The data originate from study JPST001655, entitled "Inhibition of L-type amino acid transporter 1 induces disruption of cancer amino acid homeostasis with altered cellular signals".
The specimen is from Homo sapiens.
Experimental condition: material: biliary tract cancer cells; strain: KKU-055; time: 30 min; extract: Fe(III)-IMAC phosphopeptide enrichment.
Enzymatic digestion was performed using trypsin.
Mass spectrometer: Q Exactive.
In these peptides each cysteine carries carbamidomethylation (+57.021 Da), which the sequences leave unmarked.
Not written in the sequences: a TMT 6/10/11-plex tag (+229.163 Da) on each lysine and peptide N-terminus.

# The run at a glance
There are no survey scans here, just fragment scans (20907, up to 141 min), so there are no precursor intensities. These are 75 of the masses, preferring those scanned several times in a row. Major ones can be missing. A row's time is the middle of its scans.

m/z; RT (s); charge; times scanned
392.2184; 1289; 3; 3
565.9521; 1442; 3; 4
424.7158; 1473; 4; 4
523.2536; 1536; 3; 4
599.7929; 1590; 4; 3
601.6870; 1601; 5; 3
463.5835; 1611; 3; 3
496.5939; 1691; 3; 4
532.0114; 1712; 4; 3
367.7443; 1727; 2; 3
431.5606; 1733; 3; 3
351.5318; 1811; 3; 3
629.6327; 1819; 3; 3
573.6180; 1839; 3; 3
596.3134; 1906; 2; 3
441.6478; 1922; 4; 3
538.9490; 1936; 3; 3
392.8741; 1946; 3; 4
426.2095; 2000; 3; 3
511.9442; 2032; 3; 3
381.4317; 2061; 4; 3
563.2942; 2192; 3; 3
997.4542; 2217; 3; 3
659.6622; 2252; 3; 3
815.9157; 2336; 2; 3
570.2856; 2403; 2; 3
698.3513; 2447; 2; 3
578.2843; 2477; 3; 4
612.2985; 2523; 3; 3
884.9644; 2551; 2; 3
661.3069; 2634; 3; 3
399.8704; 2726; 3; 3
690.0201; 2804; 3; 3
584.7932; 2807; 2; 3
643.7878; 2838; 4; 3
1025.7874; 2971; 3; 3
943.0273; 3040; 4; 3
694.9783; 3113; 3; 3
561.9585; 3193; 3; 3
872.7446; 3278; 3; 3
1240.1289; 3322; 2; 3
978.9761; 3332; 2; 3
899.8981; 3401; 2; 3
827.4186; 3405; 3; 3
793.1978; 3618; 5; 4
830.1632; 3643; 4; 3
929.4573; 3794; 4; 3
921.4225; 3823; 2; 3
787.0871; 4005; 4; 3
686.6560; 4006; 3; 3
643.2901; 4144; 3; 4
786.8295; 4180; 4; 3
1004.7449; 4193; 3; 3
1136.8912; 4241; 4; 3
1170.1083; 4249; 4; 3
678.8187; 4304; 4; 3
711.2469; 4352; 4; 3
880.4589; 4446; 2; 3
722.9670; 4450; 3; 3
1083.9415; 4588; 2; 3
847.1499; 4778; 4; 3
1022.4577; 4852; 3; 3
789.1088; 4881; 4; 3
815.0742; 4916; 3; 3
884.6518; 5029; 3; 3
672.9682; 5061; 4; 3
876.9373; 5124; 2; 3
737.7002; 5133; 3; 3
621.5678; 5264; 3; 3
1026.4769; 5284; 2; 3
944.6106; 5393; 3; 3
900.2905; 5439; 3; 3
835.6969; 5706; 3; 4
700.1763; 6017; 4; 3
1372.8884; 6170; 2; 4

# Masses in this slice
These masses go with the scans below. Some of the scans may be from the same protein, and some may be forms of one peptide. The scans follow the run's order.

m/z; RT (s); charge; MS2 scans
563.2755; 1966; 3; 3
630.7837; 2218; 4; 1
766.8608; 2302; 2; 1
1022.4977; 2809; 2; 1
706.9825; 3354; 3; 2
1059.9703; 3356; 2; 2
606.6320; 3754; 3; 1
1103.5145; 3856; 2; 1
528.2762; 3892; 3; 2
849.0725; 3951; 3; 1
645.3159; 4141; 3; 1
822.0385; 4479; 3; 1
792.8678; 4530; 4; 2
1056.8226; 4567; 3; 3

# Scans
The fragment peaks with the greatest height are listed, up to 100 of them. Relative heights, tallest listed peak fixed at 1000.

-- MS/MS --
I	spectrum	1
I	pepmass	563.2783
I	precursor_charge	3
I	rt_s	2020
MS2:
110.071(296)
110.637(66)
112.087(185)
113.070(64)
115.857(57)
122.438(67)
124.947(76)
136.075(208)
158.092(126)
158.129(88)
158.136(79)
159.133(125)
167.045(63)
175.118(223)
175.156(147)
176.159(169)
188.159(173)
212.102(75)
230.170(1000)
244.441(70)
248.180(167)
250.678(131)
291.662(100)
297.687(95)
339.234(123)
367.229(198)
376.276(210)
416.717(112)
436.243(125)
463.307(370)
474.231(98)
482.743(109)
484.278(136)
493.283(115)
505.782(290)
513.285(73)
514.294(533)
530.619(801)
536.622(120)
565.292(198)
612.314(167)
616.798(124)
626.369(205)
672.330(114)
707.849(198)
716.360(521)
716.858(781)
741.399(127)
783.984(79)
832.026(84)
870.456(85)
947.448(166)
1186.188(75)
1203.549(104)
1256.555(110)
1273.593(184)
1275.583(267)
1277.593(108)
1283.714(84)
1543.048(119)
Peptide call: HES[+79.9663]QRDYSK, 0.99
Peak annotations: 110.071 = imm(H), 112.087 = imm(R-NH3), 136.075 = imm(Y), 230.170 = intact tag, 339.234 = a1, 367.229 = b1, 376.276 = y1, 463.307 = y2, 482.743 = b6-H3PO4^2, 513.285 = y6^2, 530.619 = prec-H3PO4^3, 565.292 = b3-H3PO4, 612.314 = y8-H3PO4^2, 626.369 = y3, 741.399 = y4

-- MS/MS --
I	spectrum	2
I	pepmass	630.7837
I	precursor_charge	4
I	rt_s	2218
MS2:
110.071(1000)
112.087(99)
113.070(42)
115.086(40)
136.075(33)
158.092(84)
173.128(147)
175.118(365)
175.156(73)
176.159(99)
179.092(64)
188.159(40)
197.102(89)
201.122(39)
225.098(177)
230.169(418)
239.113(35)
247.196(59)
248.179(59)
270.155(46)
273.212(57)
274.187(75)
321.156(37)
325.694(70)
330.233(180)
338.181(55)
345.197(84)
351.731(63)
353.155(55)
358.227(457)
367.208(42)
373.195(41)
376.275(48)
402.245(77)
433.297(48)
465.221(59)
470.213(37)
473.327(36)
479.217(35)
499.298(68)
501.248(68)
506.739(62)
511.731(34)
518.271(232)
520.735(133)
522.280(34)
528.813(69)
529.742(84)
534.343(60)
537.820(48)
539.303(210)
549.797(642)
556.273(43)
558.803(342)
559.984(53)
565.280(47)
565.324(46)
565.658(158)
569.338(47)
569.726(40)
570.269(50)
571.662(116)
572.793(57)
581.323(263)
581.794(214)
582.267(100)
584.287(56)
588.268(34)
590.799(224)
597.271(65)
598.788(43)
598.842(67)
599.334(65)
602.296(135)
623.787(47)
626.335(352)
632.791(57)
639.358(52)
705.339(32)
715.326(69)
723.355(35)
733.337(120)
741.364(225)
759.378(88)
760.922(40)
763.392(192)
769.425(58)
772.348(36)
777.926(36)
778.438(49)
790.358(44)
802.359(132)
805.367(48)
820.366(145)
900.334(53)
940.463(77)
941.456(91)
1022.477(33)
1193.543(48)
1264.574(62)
Peptide call: DSS[+79.9663]TMSHTVAGGGSGDHSHQVR via the M+1 peak, 0.45 or DS[+79.9663]STMSHTVAGGGSGDHSHQVR via the M+1 peak, 0.30 or DSST[+79.9663]MSHTVAGGGSGDHSHQVR via the M+1 peak, 0.20
Peak annotations, taking the likeliest candidate: 110.071 = imm(H), 112.087 = imm(R-NH3), 158.092 = y1-NH3, 175.118 = y1, 230.169 = intact tag, 270.155 = y4^2, 274.187 = y2, 338.181 = int HTV, 345.197 = b1, 353.155 = int SHQ, 373.195 = y6-H2O^2, 402.245 = y3, 479.217 = b7-H3PO4^2, 501.248 = b3-H3PO4, 522.280 = y4-NH3, 529.742 = b8-H3PO4^2, 539.303 = y4, 569.726 = b8-H2O^2, 588.268 = y12-H2O^2, 597.271 = y12^2, 602.296 = b4-H3PO4, 623.787 = y13-H2O^2, 626.335 = y5, 632.791 = y13^2, 733.337 = b5-H3PO4, 763.392 = y6, 772.348 = b15-H3PO4^2, 820.366 = b6-H3PO4, 900.334 = b6-H2O, 1022.477 = y9, 1193.543 = y12, 1264.574 = y13

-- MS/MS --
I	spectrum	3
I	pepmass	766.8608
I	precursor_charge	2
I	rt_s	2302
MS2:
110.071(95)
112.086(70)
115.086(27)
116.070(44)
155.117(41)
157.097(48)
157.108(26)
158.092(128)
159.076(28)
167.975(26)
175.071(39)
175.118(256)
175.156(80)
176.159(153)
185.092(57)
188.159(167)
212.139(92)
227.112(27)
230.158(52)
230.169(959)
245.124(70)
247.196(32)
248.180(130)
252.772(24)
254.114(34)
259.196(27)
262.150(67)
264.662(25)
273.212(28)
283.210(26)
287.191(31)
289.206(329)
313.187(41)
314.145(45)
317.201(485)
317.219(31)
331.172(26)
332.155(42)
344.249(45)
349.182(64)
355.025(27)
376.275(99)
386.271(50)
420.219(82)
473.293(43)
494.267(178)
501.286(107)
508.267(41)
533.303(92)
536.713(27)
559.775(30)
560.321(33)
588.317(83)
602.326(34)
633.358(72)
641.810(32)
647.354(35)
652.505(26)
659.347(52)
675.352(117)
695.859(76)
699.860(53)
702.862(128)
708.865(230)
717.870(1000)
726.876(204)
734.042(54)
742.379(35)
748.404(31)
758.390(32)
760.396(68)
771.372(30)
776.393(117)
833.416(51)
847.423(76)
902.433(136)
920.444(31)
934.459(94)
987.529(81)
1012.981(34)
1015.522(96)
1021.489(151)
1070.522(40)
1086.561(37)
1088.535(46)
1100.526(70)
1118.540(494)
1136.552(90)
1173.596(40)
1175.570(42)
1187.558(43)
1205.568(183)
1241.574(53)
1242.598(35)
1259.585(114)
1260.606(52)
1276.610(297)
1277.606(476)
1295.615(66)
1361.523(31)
Peptide call: SPSSSTGS[+79.9663]IASSR, 0.99
Peak annotations: 112.086 = imm(R-NH3), 157.097 = int PS-CO, 157.108 = y1-H2O, 158.092 = y1-NH3, 159.076 = int TG, 175.071 = int SS, 175.118 = y1, 185.092 = int PS, 230.169 = intact tag, 245.124 = y2-NH3, 262.150 = y2, 289.206 = a1, 317.201 = b1, 331.172 = y3-H2O, 332.155 = y3-NH3, 349.182 = y3, 420.219 = y4, 473.293 = a3, 501.286 = b3, 533.303 = y5, 559.775 = y12-H3PO4^2, 560.321 = a4, 588.317 = b4, 602.326 = y6-H3PO4, 647.354 = a5, 659.347 = y7-H3PO4, 675.352 = b5, 717.870 = prec-H3PO4^2, 748.404 = a6, 758.390 = b6-H2O, 760.396 = y8-H3PO4, 776.393 = b6, 833.416 = b7, 847.423 = y9-H3PO4, 902.433 = b8-H3PO4, 934.459 = y10-H3PO4, 1015.522 = b9-H3PO4, 1021.489 = y11-H3PO4, 1086.561 = b10-H3PO4, 1118.540 = y12-H3PO4, 1173.596 = b11-H3PO4

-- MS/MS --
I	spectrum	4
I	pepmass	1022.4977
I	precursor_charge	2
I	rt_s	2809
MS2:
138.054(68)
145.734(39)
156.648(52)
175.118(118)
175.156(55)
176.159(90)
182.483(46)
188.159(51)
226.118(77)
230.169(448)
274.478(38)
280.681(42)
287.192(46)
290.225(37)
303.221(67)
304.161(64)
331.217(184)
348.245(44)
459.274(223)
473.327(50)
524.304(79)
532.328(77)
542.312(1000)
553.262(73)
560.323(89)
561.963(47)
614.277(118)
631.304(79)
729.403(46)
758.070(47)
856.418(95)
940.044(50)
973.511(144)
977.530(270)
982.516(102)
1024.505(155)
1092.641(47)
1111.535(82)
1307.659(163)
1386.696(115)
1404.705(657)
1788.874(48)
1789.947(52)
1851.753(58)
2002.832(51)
Peptide call: TQT[+79.9663]PPVSPAPQPTEER, 0.99
Peak annotations: 175.118 = y1, 226.118 = int PQ, 230.169 = intact tag, 303.221 = a1, 304.161 = y2, 331.217 = b1, 459.274 = b2, 542.312 = b3-H3PO4, 553.262 = int PQPTE, 614.277 = y5-NH3, 631.304 = y5, 856.418 = y7, 973.511 = prec-H3PO4^2, 1024.505 = y9, 1111.535 = y10, 1307.659 = y12, 1386.696 = y13-H2O, 1404.705 = y13

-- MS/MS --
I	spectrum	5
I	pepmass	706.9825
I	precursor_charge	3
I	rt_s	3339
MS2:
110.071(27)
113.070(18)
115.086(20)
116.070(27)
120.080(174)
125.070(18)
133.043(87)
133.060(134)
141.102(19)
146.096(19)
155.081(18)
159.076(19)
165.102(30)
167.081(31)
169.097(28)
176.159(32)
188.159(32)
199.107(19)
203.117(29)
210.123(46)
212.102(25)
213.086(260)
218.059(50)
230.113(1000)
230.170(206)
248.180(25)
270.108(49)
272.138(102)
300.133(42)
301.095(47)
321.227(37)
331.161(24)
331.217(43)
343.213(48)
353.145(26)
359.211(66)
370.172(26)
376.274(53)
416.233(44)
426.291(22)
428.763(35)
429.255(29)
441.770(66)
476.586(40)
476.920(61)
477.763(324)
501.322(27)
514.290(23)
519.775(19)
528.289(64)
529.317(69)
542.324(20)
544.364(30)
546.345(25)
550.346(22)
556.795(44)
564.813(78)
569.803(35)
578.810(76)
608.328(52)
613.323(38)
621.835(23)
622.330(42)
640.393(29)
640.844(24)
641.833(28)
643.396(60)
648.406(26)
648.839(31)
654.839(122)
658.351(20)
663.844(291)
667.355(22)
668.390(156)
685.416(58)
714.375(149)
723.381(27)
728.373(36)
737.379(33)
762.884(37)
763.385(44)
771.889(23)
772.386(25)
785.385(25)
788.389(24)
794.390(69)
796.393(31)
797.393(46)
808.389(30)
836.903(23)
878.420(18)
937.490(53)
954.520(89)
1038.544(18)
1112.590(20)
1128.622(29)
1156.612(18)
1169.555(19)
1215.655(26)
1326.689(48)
Peptide call: EGLRPGDTTS[+79.9663]TFCGTPN, 0.60 or EGLRPGDTTST[+79.9663]FCGTPN, 0.35
Peak annotations, taking the likeliest candidate: 120.080 = imm(F), 133.043 = imm(C(cam)), 133.060 = y1, 155.081 = int PG, 159.076 = int GT, 199.107 = int TP, 212.102 = y2-H2O, 213.086 = y2-NH3, 218.059 = int CG, 230.113 = y2, 230.170 = intact tag, 270.108 = int PGD, 331.161 = y3, 331.217 = a1, 343.213 = b4^2, 359.211 = b1, 370.172 = y4-H2O, 416.233 = b2, 477.763 = b7^2, 501.322 = a3, 519.775 = b8-NH3^2, 528.289 = b8^2, 529.317 = b3, 569.803 = b9-H2O^2, 578.810 = b9^2, 613.323 = b10-H3PO4^2, 663.844 = b11-H3PO4^2, 668.390 = b4-NH3, 685.416 = b4, 737.379 = b12-H3PO4^2, 937.490 = b7-NH3, 954.520 = b7, 1038.544 = b8-NH3, 1128.622 = a9, 1156.612 = b9, 1326.689 = b11-H3PO4

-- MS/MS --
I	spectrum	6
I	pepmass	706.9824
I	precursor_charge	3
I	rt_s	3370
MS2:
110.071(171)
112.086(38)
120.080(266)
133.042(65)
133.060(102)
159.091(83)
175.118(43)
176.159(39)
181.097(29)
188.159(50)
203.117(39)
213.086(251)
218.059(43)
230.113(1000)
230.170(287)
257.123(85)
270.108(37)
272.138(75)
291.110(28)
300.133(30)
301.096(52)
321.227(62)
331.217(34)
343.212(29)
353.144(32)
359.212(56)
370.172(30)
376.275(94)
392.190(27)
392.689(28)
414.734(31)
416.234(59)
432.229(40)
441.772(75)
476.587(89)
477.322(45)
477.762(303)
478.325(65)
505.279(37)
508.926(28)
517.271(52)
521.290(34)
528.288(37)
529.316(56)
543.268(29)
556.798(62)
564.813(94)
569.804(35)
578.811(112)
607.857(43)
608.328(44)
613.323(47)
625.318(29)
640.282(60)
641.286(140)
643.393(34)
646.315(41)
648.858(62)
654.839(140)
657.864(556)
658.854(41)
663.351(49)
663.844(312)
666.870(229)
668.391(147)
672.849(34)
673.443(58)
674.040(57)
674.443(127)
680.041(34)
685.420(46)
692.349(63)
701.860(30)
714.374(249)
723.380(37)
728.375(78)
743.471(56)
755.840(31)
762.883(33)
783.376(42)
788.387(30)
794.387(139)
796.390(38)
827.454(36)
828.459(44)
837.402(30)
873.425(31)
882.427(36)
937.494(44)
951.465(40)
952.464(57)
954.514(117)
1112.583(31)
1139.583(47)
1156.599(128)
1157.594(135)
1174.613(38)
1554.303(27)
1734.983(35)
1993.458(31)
Peptide call: EGLRPGDTTSTFCGT[+79.9663]PN, 0.45 or EGLRPGDTTS[+79.9663]TFCGTPN, 0.40 or EGLRPGDTTST[+79.9663]FCGTPN, 0.10 or EGLRPGDTT[+79.9663]STFCGTPN, 0.05
Peak annotations, taking the likeliest candidate: 112.086 = imm(R-NH3), 120.080 = imm(F), 133.042 = imm(C(cam)), 133.060 = y1, 213.086 = y2-NH3, 230.113 = y2, 230.170 = intact tag, 270.108 = int PGD, 331.217 = a1, 343.212 = b4^2, 359.212 = b1, 370.172 = y4-H3PO4, 416.234 = b2, 477.762 = b7^2, 528.288 = b8^2, 529.316 = b3, 569.804 = b9-H2O^2, 578.811 = b9^2, 613.323 = b10-H2O^2, 663.844 = b11-H2O^2, 668.391 = b4-NH3, 672.849 = b11^2, 685.420 = b4, 937.494 = b7-NH3, 954.514 = b7, 1139.583 = b9-NH3, 1156.599 = b9, 1157.594 = b9 13C

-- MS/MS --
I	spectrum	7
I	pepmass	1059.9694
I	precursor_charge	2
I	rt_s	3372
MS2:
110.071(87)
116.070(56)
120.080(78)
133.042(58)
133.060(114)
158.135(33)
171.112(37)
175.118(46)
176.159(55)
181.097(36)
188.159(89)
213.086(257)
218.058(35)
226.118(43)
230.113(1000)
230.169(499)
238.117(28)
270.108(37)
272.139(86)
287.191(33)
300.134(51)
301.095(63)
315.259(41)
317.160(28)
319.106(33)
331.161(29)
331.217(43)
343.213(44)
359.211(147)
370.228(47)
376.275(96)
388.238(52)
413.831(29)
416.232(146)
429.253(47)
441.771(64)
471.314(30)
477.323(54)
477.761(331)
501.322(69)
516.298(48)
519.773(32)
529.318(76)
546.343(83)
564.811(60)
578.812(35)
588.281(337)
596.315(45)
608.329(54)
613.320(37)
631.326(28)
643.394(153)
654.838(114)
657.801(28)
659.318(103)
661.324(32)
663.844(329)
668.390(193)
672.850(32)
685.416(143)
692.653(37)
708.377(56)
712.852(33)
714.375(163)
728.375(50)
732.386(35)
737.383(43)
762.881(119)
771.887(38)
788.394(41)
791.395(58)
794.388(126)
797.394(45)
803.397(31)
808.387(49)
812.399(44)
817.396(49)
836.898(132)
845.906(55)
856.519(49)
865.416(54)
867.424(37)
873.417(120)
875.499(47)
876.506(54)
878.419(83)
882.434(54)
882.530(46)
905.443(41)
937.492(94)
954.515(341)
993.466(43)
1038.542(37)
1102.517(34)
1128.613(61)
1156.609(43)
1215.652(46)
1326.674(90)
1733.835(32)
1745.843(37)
Peptide call: EGLRPGDTTS[+79.9663]TFCGTPN, 0.80 or EGLRPGDTTST[+79.9663]FCGTPN, 0.20
Peak annotations, taking the likeliest candidate: 120.080 = imm(F), 133.042 = imm(C(cam)), 133.060 = y1, 171.112 = int GL, 213.086 = y2-NH3, 218.058 = int CG, 230.113 = y2, 230.169 = intact tag, 270.108 = int PGD, 301.095 = int CGT-H2O, 319.106 = int CGT, 331.161 = y3, 331.217 = a1, 359.211 = b1, 388.238 = a2, 416.232 = b2, 501.322 = a3, 519.773 = b8-NH3^2, 529.318 = b3, 578.812 = b9^2, 613.320 = b10-H3PO4^2, 663.844 = b11-H3PO4^2, 668.390 = b4-NH3, 685.416 = b4, 737.383 = b12-H3PO4^2, 817.396 = b13-H3PO4^2, 845.906 = b14-H3PO4^2, 937.492 = b7-NH3, 954.515 = b7, 1038.542 = b8-NH3, 1128.613 = a9, 1156.609 = b9, 1326.674 = b11-H3PO4

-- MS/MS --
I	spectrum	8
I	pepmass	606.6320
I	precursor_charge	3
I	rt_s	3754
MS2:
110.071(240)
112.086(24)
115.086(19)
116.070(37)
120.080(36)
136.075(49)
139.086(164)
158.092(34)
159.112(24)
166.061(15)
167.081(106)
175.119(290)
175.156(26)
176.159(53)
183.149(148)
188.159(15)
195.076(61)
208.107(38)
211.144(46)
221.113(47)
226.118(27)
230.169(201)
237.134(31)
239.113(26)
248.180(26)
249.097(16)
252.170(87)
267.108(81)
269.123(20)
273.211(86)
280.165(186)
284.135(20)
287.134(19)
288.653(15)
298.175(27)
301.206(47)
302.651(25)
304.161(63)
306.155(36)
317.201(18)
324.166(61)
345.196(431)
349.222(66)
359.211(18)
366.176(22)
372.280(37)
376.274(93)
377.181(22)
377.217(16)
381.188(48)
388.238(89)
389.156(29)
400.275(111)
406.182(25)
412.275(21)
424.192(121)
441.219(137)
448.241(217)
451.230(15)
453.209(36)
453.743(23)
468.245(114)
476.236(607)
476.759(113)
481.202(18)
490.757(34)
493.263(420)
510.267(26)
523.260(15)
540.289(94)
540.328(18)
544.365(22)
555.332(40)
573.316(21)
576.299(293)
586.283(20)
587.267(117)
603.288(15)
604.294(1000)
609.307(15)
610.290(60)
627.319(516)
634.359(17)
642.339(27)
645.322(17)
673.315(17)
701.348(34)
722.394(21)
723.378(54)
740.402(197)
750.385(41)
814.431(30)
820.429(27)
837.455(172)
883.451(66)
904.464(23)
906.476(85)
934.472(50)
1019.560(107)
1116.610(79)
Peptide call: DMQPLS[+79.9663]PISVHER, 0.99
Peak annotations: 110.071 = imm(H), 112.086 = imm(R-NH3), 158.092 = y1-NH3, 175.119 = y1, 183.149 = int PL-CO, 211.144 = int PL, 221.113 = y3^2, 226.118 = int QP, 230.169 = intact tag, 237.134 = int VH, 239.113 = int HE-CO, 249.097 = int HE-H2O, 267.108 = int HE, 280.165 = int PIS-H2O, 287.134 = y2-NH3, 298.175 = int PIS, 304.161 = y2, 306.155 = int SVH-H2O, 317.201 = a1, 324.166 = int SVH, 345.196 = b1, 366.176 = int VHE, 424.192 = y3-NH3, 441.219 = y3, 448.241 = a2, 453.209 = int SVHE, 453.743 = y8-H3PO4^2, 476.236 = b2, 523.260 = y4-NH3, 540.289 = y4, 576.299 = a3, 586.283 = b3-H2O, 587.267 = b3-NH3, 604.294 = b3, 609.307 = y5-H2O, 610.290 = y5-NH3, 627.319 = y5, 701.348 = b4, 722.394 = y6-H2O, 723.378 = y6-NH3, 740.402 = y6, 814.431 = b5, 820.429 = y7-NH3, 837.455 = y7, 883.451 = b6-H3PO4, 906.476 = y8-H3PO4, 1019.560 = y9-H3PO4, 1116.610 = y10-H3PO4

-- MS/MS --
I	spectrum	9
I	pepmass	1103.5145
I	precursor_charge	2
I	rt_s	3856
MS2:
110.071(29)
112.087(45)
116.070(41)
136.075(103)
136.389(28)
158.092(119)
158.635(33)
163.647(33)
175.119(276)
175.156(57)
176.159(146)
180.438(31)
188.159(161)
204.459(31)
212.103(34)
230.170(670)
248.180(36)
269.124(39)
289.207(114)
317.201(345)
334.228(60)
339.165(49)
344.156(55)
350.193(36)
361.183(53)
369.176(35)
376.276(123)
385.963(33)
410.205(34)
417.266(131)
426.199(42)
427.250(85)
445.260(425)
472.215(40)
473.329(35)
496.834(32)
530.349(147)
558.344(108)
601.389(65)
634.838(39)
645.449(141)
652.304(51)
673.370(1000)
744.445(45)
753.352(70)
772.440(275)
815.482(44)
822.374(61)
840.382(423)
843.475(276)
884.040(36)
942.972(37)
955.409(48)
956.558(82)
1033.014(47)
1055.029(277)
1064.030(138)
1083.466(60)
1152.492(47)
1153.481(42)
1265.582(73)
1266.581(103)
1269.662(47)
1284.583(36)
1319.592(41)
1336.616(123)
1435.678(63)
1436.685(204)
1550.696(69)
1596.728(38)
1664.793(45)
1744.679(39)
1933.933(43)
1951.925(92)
Peptide call: SQIDVALS[+79.9663]QDSTYQGER, 0.99
Peak annotations: 112.087 = imm(R-NH3), 136.075 = imm(Y), 158.092 = y1-NH3, 175.119 = y1, 230.170 = intact tag, 289.207 = a1, 317.201 = b1, 344.156 = y3-NH3, 361.183 = y3, 417.266 = a2, 427.250 = b2-H2O, 445.260 = b2, 472.215 = y4-NH3, 530.349 = a3, 558.344 = b3, 652.304 = y5, 673.370 = b4, 744.445 = a5, 753.352 = y6, 772.440 = b5, 815.482 = a6, 822.374 = y7-H2O, 840.382 = y7, 843.475 = b6, 955.409 = y8, 956.558 = b7, 1083.466 = y9, 1152.492 = y10-H3PO4, 1265.582 = y11-H3PO4, 1266.581 = y11-H3PO4 13C, 1336.616 = y12-H3PO4, 1550.696 = y14-H3PO4, 1933.933 = b16-H3PO4

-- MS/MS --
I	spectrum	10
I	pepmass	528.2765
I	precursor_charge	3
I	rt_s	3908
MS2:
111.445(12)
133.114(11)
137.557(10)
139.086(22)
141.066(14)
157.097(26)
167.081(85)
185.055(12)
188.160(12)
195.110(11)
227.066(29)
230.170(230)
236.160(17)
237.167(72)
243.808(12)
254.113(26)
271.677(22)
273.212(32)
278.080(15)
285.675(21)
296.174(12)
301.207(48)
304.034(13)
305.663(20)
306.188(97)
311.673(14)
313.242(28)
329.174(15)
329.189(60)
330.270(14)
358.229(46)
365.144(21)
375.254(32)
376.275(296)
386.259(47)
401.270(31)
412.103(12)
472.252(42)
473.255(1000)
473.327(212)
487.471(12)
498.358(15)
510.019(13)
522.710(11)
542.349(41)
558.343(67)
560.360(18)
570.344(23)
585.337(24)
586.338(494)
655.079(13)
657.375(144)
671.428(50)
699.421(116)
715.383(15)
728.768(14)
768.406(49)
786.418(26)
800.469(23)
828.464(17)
Peptide call: AGDLLEDS[+79.9663]PK, 0.99
Peak annotations: 230.170 = intact tag, 237.167 = y2^2, 271.677 = y3-H3PO4^2, 273.212 = a1, 301.207 = b1, 329.189 = y4-H3PO4^2, 358.229 = b2, 376.275 = y1, 473.255 = b3, 473.327 = y2, 542.349 = y3-H3PO4, 558.343 = a4, 586.338 = b4, 657.375 = y4-H3PO4, 671.428 = a5, 699.421 = b5, 786.418 = y5-H3PO4, 800.469 = a6, 828.464 = b6

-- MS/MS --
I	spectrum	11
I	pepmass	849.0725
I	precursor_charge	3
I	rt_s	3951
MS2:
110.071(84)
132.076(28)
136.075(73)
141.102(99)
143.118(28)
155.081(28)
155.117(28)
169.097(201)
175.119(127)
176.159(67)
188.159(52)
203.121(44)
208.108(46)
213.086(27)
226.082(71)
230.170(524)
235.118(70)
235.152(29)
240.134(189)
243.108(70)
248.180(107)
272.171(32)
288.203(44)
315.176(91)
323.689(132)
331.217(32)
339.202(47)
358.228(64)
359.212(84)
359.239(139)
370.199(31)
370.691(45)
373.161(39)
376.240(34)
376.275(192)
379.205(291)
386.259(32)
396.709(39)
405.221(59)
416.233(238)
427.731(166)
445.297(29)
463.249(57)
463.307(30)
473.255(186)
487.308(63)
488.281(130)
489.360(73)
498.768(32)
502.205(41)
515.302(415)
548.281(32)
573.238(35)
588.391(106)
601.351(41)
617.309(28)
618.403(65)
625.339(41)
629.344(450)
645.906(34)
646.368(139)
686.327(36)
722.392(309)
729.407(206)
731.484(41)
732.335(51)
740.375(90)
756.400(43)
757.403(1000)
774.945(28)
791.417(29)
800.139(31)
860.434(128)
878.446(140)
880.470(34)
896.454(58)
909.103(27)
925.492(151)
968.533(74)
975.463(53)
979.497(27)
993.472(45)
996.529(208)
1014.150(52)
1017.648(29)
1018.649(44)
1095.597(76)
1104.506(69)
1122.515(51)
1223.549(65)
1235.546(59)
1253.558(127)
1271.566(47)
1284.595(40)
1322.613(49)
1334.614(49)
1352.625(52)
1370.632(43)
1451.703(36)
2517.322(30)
Peptide call: EGVNQPAAVVMEDSS[+79.9663]PHEALR, 0.80 or EGVNQPAAVVMEDS[+79.9663]SPHEALR, 0.20
Peak annotations, taking the likeliest candidate: 110.071 = imm(H), 141.102 = int PA-CO, 169.097 = int PA, 175.119 = y1, 230.170 = intact tag, 235.118 = int PH, 240.134 = int PAA, 243.108 = int NQ, 288.203 = y2, 331.217 = a1, 339.202 = int PAAV, 359.212 = b1, 359.239 = y3, 416.233 = b2, 487.308 = a3, 488.281 = y4, 515.302 = b3, 548.281 = int PHEAL, 601.351 = a4, 625.339 = y5, 629.344 = b4, 722.392 = y6, 729.407 = a5, 740.375 = b5-NH3, 757.403 = b5, 791.417 = y7-H3PO4, 878.446 = y8-H3PO4, 925.492 = b7, 968.533 = a8, 979.497 = b8-NH3, 993.472 = y9-H3PO4, 996.529 = b8, 1095.597 = b9, 1122.515 = y10-H3PO4, 1253.558 = y11-H3PO4, 1352.625 = y12-H3PO4, 1451.703 = y13-H3PO4

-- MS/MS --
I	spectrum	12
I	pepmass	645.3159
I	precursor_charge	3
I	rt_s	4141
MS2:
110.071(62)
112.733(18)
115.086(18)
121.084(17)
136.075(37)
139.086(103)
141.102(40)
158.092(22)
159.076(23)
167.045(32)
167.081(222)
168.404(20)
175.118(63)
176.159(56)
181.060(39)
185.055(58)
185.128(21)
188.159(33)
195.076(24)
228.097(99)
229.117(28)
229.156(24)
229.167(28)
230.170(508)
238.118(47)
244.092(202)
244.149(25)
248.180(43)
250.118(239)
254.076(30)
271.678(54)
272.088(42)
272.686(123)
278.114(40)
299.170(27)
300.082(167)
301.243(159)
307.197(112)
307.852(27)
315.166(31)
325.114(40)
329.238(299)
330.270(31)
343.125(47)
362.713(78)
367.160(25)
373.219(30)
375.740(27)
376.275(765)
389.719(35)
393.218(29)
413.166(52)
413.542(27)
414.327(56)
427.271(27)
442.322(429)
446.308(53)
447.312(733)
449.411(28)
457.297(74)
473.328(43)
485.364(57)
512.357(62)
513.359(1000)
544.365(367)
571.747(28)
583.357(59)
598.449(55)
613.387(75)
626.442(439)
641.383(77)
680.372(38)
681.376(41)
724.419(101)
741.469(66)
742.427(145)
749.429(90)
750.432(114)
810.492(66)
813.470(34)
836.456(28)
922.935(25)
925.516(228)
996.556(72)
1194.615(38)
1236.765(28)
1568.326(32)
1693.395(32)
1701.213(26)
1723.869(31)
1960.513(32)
Peptide call: VIAIDS[+79.9663]DAES[+79.9663]PAK, 0.99
Peak annotations: 185.128 = int IA, 229.117 = int ID, 230.170 = intact tag, 272.686 = y3^2, 301.243 = a1, 307.197 = y4-H3PO4^2, 329.238 = b1, 376.275 = y1, 414.327 = a2, 442.322 = b2, 447.312 = y2, 485.364 = a3, 513.359 = b3, 544.365 = y3, 598.449 = a4, 613.387 = y4-H3PO4, 626.442 = b4, 741.469 = b5, 742.427 = y5-H3PO4, 810.492 = b6-H3PO4, 813.470 = y6-H3PO4, 925.516 = b7-H3PO4, 996.556 = b8-H3PO4

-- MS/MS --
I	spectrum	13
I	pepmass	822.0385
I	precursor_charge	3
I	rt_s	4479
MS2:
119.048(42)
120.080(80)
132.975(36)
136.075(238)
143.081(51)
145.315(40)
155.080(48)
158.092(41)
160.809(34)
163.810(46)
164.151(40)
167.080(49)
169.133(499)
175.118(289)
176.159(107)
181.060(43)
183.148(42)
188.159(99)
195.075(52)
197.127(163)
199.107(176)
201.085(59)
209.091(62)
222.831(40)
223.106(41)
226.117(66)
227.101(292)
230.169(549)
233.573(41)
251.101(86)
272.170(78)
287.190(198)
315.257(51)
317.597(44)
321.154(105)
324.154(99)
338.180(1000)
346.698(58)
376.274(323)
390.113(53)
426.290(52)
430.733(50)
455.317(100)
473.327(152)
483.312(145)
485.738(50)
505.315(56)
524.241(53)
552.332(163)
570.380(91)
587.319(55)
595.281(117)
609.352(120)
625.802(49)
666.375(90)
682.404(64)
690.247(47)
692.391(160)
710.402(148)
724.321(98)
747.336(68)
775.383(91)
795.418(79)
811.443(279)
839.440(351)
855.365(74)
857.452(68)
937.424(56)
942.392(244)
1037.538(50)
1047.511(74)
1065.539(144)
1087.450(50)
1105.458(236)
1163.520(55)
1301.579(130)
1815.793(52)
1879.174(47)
Peptide call: GPVS[+79.9663]GTEPEPVYSMEAADYR, 0.70 or GPVSGT[+79.9663]EPEPVYSMEAADYR, 0.25
Peak annotations, taking the likeliest candidate: 136.075 = imm(Y), 143.081 = int AA, 158.092 = y1-NH3, 169.133 = int PV-CO, 175.118 = y1, 197.127 = int PV, 199.107 = int EP-CO, 201.085 = int EA, 209.091 = int EP-H2O, 223.106 = int YS-CO, 227.101 = int EP, 230.169 = intact tag, 251.101 = int YS, 287.190 = b1, 321.154 = y2-NH3, 324.154 = int PEP, 338.180 = y2, 455.317 = a3, 483.312 = b3, 524.241 = y4, 552.332 = b4-H3PO4, 595.281 = y5, 609.352 = b5-H3PO4, 710.402 = b6-H3PO4, 724.321 = y6, 839.440 = b7-H3PO4, 855.365 = y7, 937.424 = b7, 942.392 = y8, 1065.539 = b9-H3PO4, 1087.450 = y9-H2O, 1105.458 = y9, 1163.520 = b9, 1301.579 = y11

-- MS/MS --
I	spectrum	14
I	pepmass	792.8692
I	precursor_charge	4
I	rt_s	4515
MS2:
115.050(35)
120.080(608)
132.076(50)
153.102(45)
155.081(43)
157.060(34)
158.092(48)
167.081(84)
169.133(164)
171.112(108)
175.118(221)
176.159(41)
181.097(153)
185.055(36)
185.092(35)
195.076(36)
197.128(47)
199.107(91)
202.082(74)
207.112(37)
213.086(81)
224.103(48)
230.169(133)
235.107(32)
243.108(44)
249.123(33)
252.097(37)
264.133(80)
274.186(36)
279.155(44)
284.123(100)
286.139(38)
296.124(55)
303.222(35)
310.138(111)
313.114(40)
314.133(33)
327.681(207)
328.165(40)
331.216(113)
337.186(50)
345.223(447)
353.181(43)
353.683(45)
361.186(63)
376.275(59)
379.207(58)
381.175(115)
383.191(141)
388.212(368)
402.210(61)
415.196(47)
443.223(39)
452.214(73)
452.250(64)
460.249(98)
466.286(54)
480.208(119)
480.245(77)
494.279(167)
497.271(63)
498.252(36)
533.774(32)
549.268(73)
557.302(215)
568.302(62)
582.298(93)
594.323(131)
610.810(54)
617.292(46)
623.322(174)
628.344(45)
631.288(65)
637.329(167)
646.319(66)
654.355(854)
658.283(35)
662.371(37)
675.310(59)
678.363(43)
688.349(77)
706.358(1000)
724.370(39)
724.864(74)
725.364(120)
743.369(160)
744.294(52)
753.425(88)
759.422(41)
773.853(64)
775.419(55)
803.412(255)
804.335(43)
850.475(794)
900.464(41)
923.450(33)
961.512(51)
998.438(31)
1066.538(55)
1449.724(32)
Peptide call: TYET[+79.9663]PPPS[+79.9663]PGLDPTFSNQPVPPDAVR, 0.98
Peak annotations: 120.080 = imm(F), 155.081 = int PG, 158.092 = y1-NH3, 169.133 = int PV-CO, 171.112 = int GL, 175.118 = y1, 181.097 = int PT-H2O, 185.092 = int DP-CO, 197.128 = int PV, 199.107 = int PT, 202.082 = int SN, 207.112 = int FS-CO, 213.086 = int DP, 230.169 = intact tag, 235.107 = int FS, 243.108 = int NQ, 249.123 = int TF, 274.186 = y2, 279.155 = y5^2, 284.123 = int PDA, 286.139 = int GLD, 296.124 = int DPT-H2O, 303.222 = a1, 310.138 = int PPD, 314.133 = int DPT, 327.681 = y6^2, 331.216 = b1, 345.223 = y3, 381.175 = int PPDA, 383.191 = int PGLD, 443.223 = y4-NH3, 460.249 = y4, 466.286 = a2, 480.245 = int PGLDP, 494.279 = b2, 557.302 = y5, 623.322 = b3, 637.329 = y6-NH3, 654.355 = y6, 675.310 = int PTFSNQ, 706.358 = b4-H3PO4, 753.425 = y7, 803.412 = b5-H3PO4, 804.335 = b4, 850.475 = y8, 900.464 = b6-H3PO4, 961.512 = y9-NH3, 998.438 = b6

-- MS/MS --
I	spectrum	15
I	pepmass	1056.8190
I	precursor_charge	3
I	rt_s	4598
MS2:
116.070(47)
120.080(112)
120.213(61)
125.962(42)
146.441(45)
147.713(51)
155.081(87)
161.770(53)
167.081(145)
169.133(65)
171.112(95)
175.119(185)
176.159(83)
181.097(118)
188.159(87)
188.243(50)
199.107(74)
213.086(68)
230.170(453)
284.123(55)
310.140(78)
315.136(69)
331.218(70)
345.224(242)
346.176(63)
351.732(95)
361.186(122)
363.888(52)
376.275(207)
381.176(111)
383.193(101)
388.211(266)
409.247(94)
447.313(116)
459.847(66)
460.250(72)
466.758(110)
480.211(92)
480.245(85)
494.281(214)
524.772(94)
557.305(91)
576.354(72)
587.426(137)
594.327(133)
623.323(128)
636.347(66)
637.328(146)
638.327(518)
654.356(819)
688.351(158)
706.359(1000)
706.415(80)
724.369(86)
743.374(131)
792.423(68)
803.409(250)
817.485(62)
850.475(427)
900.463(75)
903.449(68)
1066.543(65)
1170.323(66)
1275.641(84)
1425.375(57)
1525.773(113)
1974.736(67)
Peptide call: TYET[+79.9663]PPPS[+79.9663]PGLDPTFSNQPVPPDAVR, 0.35 or TYETPPPS[+79.9663]PGLDPTFS[+79.9663]NQPVPPDAVR, 0.25 or TYETPPPS[+79.9663]PGLDPT[+79.9663]FSNQPVPPDAVR, 0.15 or TYET[+79.9663]PPPSPGLDPTFS[+79.9663]NQPVPPDAVR, 0.05
Peak annotations, taking the likeliest candidate: 120.080 = imm(F), 155.081 = int PG, 171.112 = int GL, 175.119 = y1, 181.097 = int PT-H2O, 199.107 = int PT, 213.086 = int DP, 230.170 = intact tag, 284.123 = int PDA, 310.140 = int PPD, 331.218 = b1, 345.224 = y3, 346.176 = int PTF, 381.176 = int PPDA, 383.193 = int PGLD, 460.250 = y4, 480.245 = int PGLDP, 494.281 = b2, 557.305 = y5, 623.323 = b3, 636.347 = y6-H2O, 637.328 = y6-NH3, 654.356 = y6, 706.359 = b4-H3PO4, 803.409 = b5-H3PO4, 850.475 = y8, 900.463 = b6-H3PO4

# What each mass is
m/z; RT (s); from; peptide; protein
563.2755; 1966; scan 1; HES[+79.9663]QRDYSK; CTTN
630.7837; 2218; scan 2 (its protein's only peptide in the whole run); DSS[+79.9663]TMSHTVAGGGSGDHSHQVR via the M+1 peak (site uncertain); PRKCI (rests on one peptide)
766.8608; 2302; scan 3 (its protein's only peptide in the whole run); SPSSSTGS[+79.9663]IASSR; ADAM22 (rests on one peptide)
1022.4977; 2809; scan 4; TQT[+79.9663]PPVSPAPQPTEER; CTTN
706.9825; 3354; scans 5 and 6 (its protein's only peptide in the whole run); EGLRPGDTTS[+79.9663]TFCGTPN (site uncertain); PRKCI (rests on one peptide)
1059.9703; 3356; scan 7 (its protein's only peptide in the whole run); EGLRPGDTTS[+79.9663]TFCGTPN (site uncertain); PRKCI (rests on one peptide)
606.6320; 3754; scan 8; DMQPLS[+79.9663]PISVHER; RBL1
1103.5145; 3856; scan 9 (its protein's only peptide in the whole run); SQIDVALS[+79.9663]QDSTYQGER; UPF1 (rests on one peptide)
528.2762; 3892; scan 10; AGDLLEDS[+79.9663]PK; HDGF
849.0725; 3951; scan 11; EGVNQPAAVVMEDSS[+79.9663]PHEALR (site uncertain); LUZP1
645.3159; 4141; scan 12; VIAIDS[+79.9663]DAES[+79.9663]PAK; RBL1
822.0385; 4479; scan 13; GPVS[+79.9663]GTEPEPVYSMEAADYR (site uncertain); CTTN
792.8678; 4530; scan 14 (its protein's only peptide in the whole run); TYET[+79.9663]PPPS[+79.9663]PGLDPTFSNQPVPPDAVR; MPP2 (rests on one peptide)
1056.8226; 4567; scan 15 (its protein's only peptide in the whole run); TYET[+79.9663]PPPS[+79.9663]PGLDPTFSNQPVPPDAVR (only a guess); MPP2, if the peptide is right (rests on one peptide)

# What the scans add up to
- Scans 1, 4 and 13: 3 peptides of Src substrate cortactin (CTTN, Q14247). These scans cover residues 185-193, 399-414 and 435-454 of its 550 residues.
- Scans 2, 5, 6 and 7: 2 peptides of Protein kinase C iota type (PRKCI, P41743). These scans cover residues 6-27 and 402-418 of its 596 residues.
- Scans 8 and 12: 2 peptides of Retinoblastoma-like protein 1 (RBL1, P28749). These scans cover residues 635-647 and 1032-1044 of its 1068 residues.